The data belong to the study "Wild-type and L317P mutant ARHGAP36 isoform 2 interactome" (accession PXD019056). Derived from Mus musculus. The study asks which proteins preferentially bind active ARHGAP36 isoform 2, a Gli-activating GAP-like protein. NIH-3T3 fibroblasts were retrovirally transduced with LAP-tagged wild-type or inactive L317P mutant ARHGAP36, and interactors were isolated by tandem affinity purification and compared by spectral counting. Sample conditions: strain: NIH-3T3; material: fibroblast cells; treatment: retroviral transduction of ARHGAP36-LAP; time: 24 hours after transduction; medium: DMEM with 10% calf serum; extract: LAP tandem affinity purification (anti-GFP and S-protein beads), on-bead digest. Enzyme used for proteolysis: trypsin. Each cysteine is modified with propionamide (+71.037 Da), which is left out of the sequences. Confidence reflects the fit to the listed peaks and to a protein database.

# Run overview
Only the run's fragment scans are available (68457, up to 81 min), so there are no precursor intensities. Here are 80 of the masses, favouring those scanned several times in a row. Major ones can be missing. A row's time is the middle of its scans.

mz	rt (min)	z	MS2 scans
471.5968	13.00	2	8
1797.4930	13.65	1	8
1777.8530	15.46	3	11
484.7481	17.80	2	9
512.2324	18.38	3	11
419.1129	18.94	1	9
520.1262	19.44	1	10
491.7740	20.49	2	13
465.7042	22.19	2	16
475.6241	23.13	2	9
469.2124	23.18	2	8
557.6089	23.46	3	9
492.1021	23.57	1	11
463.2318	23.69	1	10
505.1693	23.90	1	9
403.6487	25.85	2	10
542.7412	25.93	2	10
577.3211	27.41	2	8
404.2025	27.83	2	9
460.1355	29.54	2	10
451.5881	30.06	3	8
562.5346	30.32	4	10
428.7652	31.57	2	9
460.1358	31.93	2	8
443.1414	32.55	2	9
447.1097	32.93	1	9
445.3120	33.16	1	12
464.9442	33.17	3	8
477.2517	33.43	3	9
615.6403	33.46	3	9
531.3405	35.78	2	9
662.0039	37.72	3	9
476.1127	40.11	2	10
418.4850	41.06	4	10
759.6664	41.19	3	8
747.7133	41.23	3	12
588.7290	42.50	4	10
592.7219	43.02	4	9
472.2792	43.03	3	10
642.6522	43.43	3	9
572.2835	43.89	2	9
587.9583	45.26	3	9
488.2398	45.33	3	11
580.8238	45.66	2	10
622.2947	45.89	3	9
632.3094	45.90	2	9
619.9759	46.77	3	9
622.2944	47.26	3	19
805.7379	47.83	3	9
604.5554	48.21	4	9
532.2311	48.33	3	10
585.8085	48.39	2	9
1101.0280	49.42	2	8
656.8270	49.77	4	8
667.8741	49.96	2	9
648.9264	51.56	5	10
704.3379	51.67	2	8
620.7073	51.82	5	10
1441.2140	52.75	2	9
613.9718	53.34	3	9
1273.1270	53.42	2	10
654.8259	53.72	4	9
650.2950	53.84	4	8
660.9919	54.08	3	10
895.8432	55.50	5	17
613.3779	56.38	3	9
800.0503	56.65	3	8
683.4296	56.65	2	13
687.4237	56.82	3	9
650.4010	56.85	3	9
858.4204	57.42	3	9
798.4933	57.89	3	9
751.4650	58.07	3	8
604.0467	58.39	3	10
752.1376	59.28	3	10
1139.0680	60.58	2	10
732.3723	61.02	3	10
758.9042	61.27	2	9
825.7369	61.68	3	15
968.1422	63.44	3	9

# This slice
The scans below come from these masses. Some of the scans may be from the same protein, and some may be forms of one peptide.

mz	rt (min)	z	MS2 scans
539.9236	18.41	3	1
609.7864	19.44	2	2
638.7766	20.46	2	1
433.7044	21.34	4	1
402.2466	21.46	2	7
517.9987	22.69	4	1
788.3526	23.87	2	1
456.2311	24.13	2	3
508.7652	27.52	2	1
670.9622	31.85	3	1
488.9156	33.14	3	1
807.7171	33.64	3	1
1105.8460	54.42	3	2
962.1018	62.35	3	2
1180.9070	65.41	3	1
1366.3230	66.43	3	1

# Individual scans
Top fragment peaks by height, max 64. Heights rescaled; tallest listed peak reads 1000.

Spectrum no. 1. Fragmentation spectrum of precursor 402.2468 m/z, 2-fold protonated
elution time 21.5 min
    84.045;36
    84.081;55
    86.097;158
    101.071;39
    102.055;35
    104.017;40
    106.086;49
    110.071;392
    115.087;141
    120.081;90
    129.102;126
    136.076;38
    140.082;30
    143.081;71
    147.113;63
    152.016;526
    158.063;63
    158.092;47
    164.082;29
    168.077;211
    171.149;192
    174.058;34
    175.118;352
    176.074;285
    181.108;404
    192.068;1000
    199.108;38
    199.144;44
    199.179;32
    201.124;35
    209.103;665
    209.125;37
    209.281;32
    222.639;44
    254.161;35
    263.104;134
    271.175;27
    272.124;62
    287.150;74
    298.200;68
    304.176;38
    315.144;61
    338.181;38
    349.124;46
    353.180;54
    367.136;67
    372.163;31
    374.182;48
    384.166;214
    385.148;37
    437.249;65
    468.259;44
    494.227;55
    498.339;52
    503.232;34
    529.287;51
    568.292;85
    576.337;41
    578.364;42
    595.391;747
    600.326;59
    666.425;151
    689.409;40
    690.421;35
Best match: HAPPLLR
Conf.: 98%
Lower-ranked matches: -
Protein: Protein PRRC2A (Prrc2a, Q7TSC1)
Identified fragments:
| m/z | ion |
|---|---|
| 86.097 | immonium L/I |
| 110.071 | immonium H |
| 158.092 | y1-NH3 |
| 175.118 | y1 |
| 181.108 | a2 |
| 209.103 | b2 |
| 271.175 | y2-NH3 |
| 298.200 | y5²⁺ |
| 498.339 | y4 |
| 578.364 | y5-NH3 |
| 595.391 | y5 |
| 666.425 | y6 |

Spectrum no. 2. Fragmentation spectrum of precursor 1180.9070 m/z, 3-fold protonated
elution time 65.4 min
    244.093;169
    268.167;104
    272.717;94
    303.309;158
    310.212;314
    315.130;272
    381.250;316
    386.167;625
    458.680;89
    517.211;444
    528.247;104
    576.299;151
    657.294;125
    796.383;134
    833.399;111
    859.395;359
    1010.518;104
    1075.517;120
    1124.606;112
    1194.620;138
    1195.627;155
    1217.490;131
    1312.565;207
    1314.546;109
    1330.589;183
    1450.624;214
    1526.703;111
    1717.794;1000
Best match: NEAAMPTADAGSTLPVIAIPGIMEDELEQTGAEAK
Conf.: 90%
Lower-ranked matches: -
Protein: A-kinase anchor protein 8 (Akap8, Q9DBR0)
Identified fragments:
| m/z | ion |
|---|---|
| 244.093 | b2 |
| 268.167 | internal-IPG |
| 310.212 | internal-LPV |
| 315.130 | b3 |
| 381.250 | internal-PVIA |
| 386.167 | b4 |
| 517.211 | b5 |
| 528.247 | internal-PGIME |
| 576.299 | y6 |
| 833.399 | y8 |
| 859.395 | y16²⁺ |
| 1075.517 | y10 |
| 1217.490 | b13 |
| 1312.565 | b14-H2O |
| 1330.589 | b14 |
| 1450.624 | y13 |
| 1526.703 | b16 |
| 1717.794 | y16 |

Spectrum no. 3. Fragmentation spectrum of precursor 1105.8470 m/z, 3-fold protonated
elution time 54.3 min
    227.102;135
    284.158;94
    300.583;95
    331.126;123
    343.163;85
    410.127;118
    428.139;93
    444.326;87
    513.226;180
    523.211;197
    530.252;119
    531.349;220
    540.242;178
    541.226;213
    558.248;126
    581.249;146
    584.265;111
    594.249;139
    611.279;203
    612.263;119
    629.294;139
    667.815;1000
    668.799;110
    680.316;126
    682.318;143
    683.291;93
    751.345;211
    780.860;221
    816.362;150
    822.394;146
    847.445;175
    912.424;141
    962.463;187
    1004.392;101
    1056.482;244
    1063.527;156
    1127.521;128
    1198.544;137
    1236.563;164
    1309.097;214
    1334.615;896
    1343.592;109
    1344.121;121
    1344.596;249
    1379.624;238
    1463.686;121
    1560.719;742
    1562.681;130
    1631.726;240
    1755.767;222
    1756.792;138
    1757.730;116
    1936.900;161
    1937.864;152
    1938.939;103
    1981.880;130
Best match: TNDGGLAAGSPAMHVASFAPEPCTDNSDSLIAK
Conf.: 90%
Lower-ranked matches: -
Protein: A-kinase anchor protein 8 (Akap8, Q9DBR0)
Identified fragments:
| m/z | ion |
|---|---|
| 227.102 | internal-PE |
| 331.126 | b3 |
| 343.163 | internal-DGGL |
| 428.139 | b5-NH3 |
| 444.326 | y4 |
| 530.252 | a6 |
| 531.349 | y5 |
| 540.242 | b6-H2O |
| 541.226 | b6-NH3 |
| 558.248 | b6 |
| 611.279 | b7-H2O |
| 612.263 | b7-NH3 |
| 629.294 | b7 |
| 667.815 | y12²⁺ |
| 682.318 | b8-H2O |
| 683.291 | b8-NH3 |
| 780.860 | y14²⁺ |
| 847.445 | y8 |
| 962.463 | y9 |
| 1063.527 | y10 |
| 1236.563 | y23²⁺ |
| 1334.615 | y12 |
| 1344.121 | y26²⁺ |
| 1379.624 | b15 |
| 1463.686 | y13 |
| 1560.719 | y14 |
| 1631.726 | y15 |
| 1936.900 | y18 |
| 1981.880 | b21 |

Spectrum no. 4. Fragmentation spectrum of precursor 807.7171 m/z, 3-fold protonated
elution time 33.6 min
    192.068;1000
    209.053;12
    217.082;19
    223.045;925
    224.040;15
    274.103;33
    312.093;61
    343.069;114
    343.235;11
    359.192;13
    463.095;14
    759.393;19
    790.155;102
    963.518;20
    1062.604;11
Best match: TDGLEDSADPTEQVYTNNKPVK
Conf.: 90%
Lower-ranked matches: -
Protein: RNA/RNP complex-1-interacting phosphatase (Dusp11, Q6NXK5)
Identified fragments:
| m/z | ion |
|---|---|
| 217.082 | b2 |
| 274.103 | b3 |
| 343.235 | y3 |
| 759.393 | y13²⁺ |
| 963.518 | y8 |
| 1062.604 | y9 |

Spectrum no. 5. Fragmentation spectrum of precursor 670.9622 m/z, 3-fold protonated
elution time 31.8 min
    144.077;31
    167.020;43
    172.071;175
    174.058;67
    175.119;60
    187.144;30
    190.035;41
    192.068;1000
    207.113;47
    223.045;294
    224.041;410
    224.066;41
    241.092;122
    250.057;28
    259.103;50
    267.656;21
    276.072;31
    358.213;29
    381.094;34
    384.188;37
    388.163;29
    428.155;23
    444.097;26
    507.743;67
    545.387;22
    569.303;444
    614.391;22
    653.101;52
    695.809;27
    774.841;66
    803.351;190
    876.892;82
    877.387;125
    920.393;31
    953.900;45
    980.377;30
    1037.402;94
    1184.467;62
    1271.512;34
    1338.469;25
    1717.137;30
Best match: NGSFGGTFNDCRDPAPER
Conf.: 90%
Lower-ranked matches: -
Protein: A-kinase anchor protein 8 (Akap8, Q9DBR0)
Identified fragments:
| m/z | ion |
|---|---|
| 144.077 | a2 |
| 172.071 | b2 |
| 175.119 | y1 |
| 241.092 | b3-H2O |
| 259.103 | b3 |
| 384.188 | y3-NH3 |
| 388.163 | b4-H2O |
| 507.743 | y8²⁺ |
| 569.303 | y5 |
| 695.809 | y11²⁺ |
| 774.841 | y13²⁺ |
| 803.351 | y14²⁺ |
| 876.892 | y15²⁺ |
| 877.387 | y15²⁺ M+1 |
| 920.393 | y16²⁺ |
| 980.377 | b10-NH3 |

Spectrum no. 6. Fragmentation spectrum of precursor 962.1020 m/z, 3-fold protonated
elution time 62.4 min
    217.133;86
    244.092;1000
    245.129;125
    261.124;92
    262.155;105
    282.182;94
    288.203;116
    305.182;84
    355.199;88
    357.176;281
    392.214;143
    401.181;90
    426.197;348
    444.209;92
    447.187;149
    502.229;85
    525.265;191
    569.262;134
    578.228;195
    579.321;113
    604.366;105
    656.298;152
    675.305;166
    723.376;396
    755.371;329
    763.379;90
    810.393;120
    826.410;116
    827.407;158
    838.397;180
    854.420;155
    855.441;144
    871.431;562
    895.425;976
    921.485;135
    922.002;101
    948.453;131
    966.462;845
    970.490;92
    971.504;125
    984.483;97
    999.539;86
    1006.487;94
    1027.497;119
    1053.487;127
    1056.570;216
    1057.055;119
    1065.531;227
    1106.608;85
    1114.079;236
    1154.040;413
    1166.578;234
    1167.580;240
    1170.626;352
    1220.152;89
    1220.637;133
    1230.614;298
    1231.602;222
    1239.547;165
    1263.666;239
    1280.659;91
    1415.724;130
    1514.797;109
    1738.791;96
Best match: SDPFMPPSASEPLSTTWNELNYMGGR
Conf.: 60%
Lower-ranked matches: -
Protein: A-kinase anchor protein 8 (Akap8, Q9DBR0), if the peptide is right
Identified fragments:
| m/z | ion |
|---|---|
| 447.187 | b4 |
| 578.228 | b5 |
| 810.393 | y7 |
| 1053.487 | y9 |
| 1154.040 | y21²⁺ |
| 1239.547 | y10 |

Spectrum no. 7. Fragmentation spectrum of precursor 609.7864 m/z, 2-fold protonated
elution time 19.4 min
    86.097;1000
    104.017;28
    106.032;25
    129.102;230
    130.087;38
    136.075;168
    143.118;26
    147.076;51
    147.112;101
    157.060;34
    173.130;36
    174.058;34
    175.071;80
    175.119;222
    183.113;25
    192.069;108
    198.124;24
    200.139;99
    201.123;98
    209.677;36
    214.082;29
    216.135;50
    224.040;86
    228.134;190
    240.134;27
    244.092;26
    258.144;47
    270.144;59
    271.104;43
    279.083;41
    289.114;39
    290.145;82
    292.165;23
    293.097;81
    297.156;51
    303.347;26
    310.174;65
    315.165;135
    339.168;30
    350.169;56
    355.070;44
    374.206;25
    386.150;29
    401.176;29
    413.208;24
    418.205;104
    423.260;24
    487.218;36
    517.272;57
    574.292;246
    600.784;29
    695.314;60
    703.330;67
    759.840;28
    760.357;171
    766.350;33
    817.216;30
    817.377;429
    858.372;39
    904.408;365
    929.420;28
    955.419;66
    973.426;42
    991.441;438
Best match: GGISSGGEGVQDR
Conf.: 99%
Lower-ranked matches: -
Protein: A-kinase anchor protein 8 (Akap8, Q9DBR0)
Identified fragments:
| m/z | ion |
|---|---|
| 86.097 | immonium L/I |
| 147.076 | internal-SS-CO |
| 157.060 | internal-SS-H2O |
| 173.130 | internal-IS-CO |
| 175.071 | internal-SS |
| 175.119 | y1 |
| 183.113 | internal-IS-H2O |
| 200.139 | a3 |
| 201.123 | internal-IS |
| 228.134 | b3 |
| 240.134 | internal-GIS-H2O |
| 244.092 | internal-QD |
| 258.144 | internal-GIS |
| 289.114 | internal-SSGG |
| 290.145 | y2 |
| 297.156 | b4-H2O |
| 315.165 | b4 |
| 401.176 | y3-NH3 |
| 418.205 | y3 |
| 487.218 | y10-H2O²⁺ |
| 517.272 | y4 |
| 574.292 | y5 |
| 600.784 | parent-H2O²⁺ |
| 703.330 | y6 |
| 760.357 | y7 |
| 817.377 | y8 |
| 904.408 | y9 |
| 973.426 | y10-H2O |
| 991.441 | y10 |

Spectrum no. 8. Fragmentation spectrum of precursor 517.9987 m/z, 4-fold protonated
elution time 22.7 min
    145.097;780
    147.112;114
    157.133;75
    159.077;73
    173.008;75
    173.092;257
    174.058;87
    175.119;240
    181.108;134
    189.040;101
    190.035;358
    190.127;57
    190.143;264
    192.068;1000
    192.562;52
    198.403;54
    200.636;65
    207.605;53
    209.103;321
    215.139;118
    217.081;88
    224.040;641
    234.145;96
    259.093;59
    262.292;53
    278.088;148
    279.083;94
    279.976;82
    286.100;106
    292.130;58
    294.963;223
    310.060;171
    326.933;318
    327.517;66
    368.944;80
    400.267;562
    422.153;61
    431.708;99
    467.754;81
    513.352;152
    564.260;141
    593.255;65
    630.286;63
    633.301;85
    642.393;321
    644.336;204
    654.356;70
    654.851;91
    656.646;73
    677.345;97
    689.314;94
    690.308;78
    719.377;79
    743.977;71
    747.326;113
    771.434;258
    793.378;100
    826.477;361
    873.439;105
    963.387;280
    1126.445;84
Best match: TASETRSEGSEYEEIPKR
Conf.: 90%
Lower-ranked matches: -
Protein: Protein PRRC2A (Prrc2a, Q7TSC1)
Identified fragments:
| m/z | ion |
|---|---|
| 145.097 | a2 |
| 173.092 | b2 |
| 175.119 | y1 |
| 200.636 | y3²⁺ |
| 400.267 | y3 |
| 422.153 | internal-EYE |
| 467.754 | y7²⁺ |
| 513.352 | y4 |
| 642.393 | y5 |
| 656.646 | y17³⁺ |
| 771.434 | y6 |

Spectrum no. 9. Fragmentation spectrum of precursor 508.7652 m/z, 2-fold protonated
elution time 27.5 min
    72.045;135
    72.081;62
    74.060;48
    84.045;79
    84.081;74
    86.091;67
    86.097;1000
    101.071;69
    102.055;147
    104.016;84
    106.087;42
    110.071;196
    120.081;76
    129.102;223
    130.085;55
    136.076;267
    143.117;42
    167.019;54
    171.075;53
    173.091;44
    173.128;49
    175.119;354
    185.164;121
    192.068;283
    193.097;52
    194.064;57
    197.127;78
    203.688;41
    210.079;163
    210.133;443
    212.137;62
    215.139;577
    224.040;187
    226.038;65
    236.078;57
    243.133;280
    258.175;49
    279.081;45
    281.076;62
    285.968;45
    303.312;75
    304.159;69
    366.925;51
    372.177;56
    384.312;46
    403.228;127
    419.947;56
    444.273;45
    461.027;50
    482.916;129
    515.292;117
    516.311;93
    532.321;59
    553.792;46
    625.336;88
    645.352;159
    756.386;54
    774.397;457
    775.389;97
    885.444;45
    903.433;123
Best match: LEEEIVER
Conf.: 99%
Lower-ranked matches: -
Protein: Cell division control protein 45 homolog (Cdc45, Q9Z1X9)
Identified fragments:
| m/z | ion |
|---|---|
| 72.081 | immonium V |
| 84.045 | immonium E-H2O |
| 86.097 | immonium L/I |
| 102.055 | immonium E |
| 175.119 | y1 |
| 215.139 | a2 |
| 243.133 | b2 |
| 304.159 | y2 |
| 372.177 | b3 |
| 403.228 | y3 |
| 516.311 | y4 |
| 645.352 | y5 |
| 756.386 | y6-H2O |
| 774.397 | y6 |
| 885.444 | y7-H2O |
| 903.433 | y7 |

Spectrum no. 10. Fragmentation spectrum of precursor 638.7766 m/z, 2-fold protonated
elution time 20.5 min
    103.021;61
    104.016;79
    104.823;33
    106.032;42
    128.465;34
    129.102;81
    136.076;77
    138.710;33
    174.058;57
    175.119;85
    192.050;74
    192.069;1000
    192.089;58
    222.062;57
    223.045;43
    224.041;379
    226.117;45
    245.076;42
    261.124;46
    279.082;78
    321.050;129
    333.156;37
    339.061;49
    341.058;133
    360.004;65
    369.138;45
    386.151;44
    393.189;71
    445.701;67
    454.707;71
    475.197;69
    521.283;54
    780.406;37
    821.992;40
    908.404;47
Best match: [-17.0265]-QAADEEEKSMR
Conf.: 90%
Lower-ranked matches: -
Protein: Protein PRRC2A (Prrc2a, Q7TSC1)
Identified fragments:
| m/z | ion |
|---|---|
| 175.119 | y1 |
| 226.117 | a3 |
| 369.138 | b4 |
| 393.189 | y3 |
| 445.701 | y7-H2O²⁺ |
| 454.707 | y7²⁺ |
| 521.283 | y4 |
| 908.404 | y7 |

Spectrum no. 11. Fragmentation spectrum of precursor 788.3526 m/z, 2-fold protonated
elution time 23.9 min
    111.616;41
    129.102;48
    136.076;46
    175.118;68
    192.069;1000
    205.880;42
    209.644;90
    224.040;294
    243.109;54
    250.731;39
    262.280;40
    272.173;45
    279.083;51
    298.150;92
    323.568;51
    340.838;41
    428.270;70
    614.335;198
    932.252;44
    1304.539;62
Best match: AGNMGVGMEDGERPR
Conf.: 90%
Lower-ranked matches: -
Protein: Protein PRRC2A (Prrc2a, Q7TSC1)
Identified fragments:
| m/z | ion |
|---|---|
| 175.118 | y1 |
| 243.109 | b3 |
| 272.173 | y2 |
| 428.270 | y3 |
| 614.335 | y5 |
| 1304.539 | b13 |

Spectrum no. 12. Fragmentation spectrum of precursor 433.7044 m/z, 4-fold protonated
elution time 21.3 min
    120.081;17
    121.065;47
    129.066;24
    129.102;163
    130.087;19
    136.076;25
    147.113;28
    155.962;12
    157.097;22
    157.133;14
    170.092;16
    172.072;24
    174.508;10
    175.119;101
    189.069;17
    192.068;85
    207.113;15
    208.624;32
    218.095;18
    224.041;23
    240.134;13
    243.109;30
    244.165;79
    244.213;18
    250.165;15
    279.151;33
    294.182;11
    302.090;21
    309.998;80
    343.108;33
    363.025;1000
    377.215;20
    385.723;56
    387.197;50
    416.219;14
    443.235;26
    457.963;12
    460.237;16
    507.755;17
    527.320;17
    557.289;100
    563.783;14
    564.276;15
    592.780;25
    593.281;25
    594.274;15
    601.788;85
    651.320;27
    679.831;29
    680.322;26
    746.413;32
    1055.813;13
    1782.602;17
Best match: AGNMGVGMEDGERPRR
Conf.: 99%
Lower-ranked matches: -
Protein: Protein PRRC2A (Prrc2a, Q7TSC1)
Identified fragments:
| m/z | ion |
|---|---|
| 129.066 | b2 |
| 175.119 | y1 |
| 243.109 | b3 |
| 377.215 | y6-NH3²⁺ |
| 385.723 | y6²⁺ |
| 443.235 | y7²⁺ |
| 507.755 | y8²⁺ |
| 564.276 | y9-H2O²⁺ |
| 592.780 | y10-H2O²⁺ |
| 593.281 | y10-NH3²⁺ |
| 601.788 | y10²⁺ |
| 651.320 | y11²⁺ |
| 679.831 | y12²⁺ |

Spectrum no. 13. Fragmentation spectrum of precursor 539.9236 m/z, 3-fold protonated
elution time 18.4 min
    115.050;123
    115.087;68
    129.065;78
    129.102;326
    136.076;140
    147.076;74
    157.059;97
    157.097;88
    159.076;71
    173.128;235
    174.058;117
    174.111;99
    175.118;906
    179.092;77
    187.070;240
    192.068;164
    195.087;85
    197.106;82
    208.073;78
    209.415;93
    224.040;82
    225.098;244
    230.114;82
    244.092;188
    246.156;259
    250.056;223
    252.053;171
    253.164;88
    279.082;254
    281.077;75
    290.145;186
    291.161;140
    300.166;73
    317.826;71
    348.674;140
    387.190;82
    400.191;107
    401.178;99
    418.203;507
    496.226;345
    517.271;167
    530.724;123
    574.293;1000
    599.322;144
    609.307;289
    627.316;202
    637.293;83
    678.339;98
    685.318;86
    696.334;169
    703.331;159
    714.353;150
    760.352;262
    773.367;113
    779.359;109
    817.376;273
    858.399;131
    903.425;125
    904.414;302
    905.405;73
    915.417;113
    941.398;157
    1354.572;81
Compared with scan 7, the neutral mass is about 399.19 Da heavier. The peaks in common include that scan's y2, y3, y4, y5, y6, y7, y8 and y9. Shifted by that mass: scan 7's b3 to 627.316 (b7 here), b4 to 714.353 (b8 here).
Best match: EGGRGGISSGGEGVQDR
Conf.: 99%
Lower-ranked matches: -
Protein: A-kinase anchor protein 8 (Akap8, Q9DBR0)
Identified fragments:
| m/z | ion |
|---|---|
| 115.050 | internal-GG |
| 129.102 | internal-GV-CO |
| 157.097 | internal-GV |
| 159.076 | a2 |
| 175.118 | y1 |
| 187.070 | b2 |
| 244.092 | b3 |
| 290.145 | y2 |
| 348.674 | b8-H2O²⁺ |
| 400.191 | b4 |
| 401.178 | y3-NH3 |
| 418.203 | y3 |
| 496.226 | y10²⁺ |
| 517.271 | y4 |
| 574.293 | y5 |
| 599.322 | a7 |
| 609.307 | b7-H2O |
| 627.316 | b7 |
| 685.318 | y6-H2O |
| 696.334 | b8-H2O |
| 703.331 | y6 |
| 714.353 | b8 |
| 760.352 | y7 |
| 817.376 | y8 |
| 858.399 | b10 |
| 904.414 | y9 |
| 915.417 | b11 |

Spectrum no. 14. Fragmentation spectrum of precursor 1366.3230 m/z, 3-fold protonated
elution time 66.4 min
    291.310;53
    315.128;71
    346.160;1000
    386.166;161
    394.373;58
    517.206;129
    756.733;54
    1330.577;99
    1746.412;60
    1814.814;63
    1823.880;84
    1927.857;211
Best match: NEAAMPTADAGSTLPVIAIPGIMEDELEQTGAEAKDIPTE via the M+1 peak
Conf.: 60%
Lower-ranked matches: -
Protein: A-kinase anchor protein 8 (Akap8, Q9DBR0), if the peptide is right
Identified fragments:
| m/z | ion |
|---|---|
| 315.128 | b3 |
| 346.160 | y3 |
| 386.166 | b4 |
| 517.206 | b5 |

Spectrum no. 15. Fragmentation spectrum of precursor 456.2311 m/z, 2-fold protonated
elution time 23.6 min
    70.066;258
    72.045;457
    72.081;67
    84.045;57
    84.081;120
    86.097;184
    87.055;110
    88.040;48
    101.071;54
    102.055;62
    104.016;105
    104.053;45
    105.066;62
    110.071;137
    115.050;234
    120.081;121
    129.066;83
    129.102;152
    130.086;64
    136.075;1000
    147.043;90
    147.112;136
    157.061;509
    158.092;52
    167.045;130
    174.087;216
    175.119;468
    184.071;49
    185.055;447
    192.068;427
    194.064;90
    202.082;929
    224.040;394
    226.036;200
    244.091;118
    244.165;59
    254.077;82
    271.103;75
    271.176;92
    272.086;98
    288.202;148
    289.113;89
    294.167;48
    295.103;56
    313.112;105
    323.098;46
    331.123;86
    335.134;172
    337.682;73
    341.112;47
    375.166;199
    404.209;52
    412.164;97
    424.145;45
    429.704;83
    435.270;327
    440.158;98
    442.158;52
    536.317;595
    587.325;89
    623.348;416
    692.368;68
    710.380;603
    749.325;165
Best match: SNSSTFIR
Conf.: 99%
Lower-ranked matches: -
Protein: A-kinase anchor protein 8 (Akap8, Q9DBR0)
Identified fragments:
| m/z | ion |
|---|---|
| 86.097 | immonium L/I |
| 87.055 | immonium N |
| 120.081 | immonium F |
| 158.092 | y1-NH3 |
| 174.087 | a2 |
| 175.119 | y1 |
| 184.071 | b2-H2O |
| 185.055 | b2-NH3 |
| 202.082 | b2 |
| 271.103 | b3-H2O |
| 271.176 | y2-NH3 |
| 272.086 | b3-NH3 |
| 288.202 | y2 |
| 289.113 | b3 |
| 435.270 | y3 |
| 536.317 | y4 |
| 623.348 | y5 |
| 692.368 | y6-H2O |
| 710.380 | y6 |

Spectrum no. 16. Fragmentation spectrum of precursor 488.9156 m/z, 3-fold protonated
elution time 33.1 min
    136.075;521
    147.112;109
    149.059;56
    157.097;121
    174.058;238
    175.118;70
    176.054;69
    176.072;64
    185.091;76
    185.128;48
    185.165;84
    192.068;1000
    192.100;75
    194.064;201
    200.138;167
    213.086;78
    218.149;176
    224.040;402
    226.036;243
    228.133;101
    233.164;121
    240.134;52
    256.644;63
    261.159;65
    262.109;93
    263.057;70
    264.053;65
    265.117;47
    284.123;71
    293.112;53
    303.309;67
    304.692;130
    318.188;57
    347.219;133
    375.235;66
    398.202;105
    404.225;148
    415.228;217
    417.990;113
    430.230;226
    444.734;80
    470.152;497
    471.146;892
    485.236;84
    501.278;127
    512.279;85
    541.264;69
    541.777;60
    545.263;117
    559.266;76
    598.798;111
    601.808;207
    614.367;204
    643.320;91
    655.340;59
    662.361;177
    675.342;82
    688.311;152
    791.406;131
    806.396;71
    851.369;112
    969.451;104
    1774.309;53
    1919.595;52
Best match: KQFPLYEEPDAK
Conf.: 99%
Lower-ranked matches: -
Protein: A-kinase anchor protein 8 (Akap8, Q9DBR0)
Identified fragments:
| m/z | ion |
|---|---|
| 136.075 | immonium Y |
| 147.112 | y1 |
| 200.138 | y2-H2O |
| 218.149 | y2 |
| 240.134 | b2-NH3 |
| 284.123 | internal-PDA |
| 404.225 | b3 |
| 430.230 | y4 |
| 444.734 | b7-H2O²⁺ |
| 501.278 | b4 |
| 541.264 | y5-H2O |
| 559.266 | y5 |
| 614.367 | b5 |
| 688.311 | y6 |
| 851.369 | y7 |
Probable co-eluting peptide: KTGQPMINLYTDRETGK (4+), giving b4 415.228, b5 512.279, b6 643.320, y7 806.396

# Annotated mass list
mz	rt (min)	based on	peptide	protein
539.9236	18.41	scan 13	EGGRGGISSGGEGVQDR	Akap8
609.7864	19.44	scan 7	GGISSGGEGVQDR	Akap8
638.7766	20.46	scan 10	[-17.0265]-QAADEEEKSMR	Prrc2a
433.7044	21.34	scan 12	AGNMGVGMEDGERPRR	Prrc2a
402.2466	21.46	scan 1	HAPPLLR	Prrc2a
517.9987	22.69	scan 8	TASETRSEGSEYEEIPKR	Prrc2a
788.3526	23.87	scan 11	AGNMGVGMEDGERPR	Prrc2a
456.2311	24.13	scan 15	SNSSTFIR	Akap8
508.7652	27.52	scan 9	LEEEIVER	Cdc45
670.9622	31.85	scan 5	NGSFGGTFNDCRDPAPER	Akap8
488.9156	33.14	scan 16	KQFPLYEEPDAK	Akap8
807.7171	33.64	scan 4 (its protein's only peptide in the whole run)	TDGLEDSADPTEQVYTNNKPVK	Dusp11 (rests on one peptide)
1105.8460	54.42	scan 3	TNDGGLAAGSPAMHVASFAPEPCTDNSDSLIAK	Akap8
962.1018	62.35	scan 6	SDPFMPPSASEPLSTTWNELNYMGGR (uncertain)	Akap8, if the peptide is right
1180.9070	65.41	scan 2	NEAAMPTADAGSTLPVIAIPGIMEDELEQTGAEAK	Akap8
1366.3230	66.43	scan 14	NEAAMPTADAGSTLPVIAIPGIMEDELEQTGAEAKDIPTE via the M+1 peak (uncertain)	Akap8, if the peptide is right

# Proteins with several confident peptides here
- Scans 1, 8, 10, 11 and 12: 5 peptides of Protein PRRC2A (Prrc2a, Q7TSC1). These scans cover residues 772-778, 812-822, 1081-1098 and 1222-1237 of its 2158 residues.
- Scans 2, 3, 5, 7, 13, 15 and 16: 7 peptides of A-kinase anchor protein 8 (Akap8, Q9DBR0). These scans cover residues 63-95, 106-122, 163-180, 199-206, 303-314 and 648-682 of its 687 residues. Scans 6 and 14 may belong here too.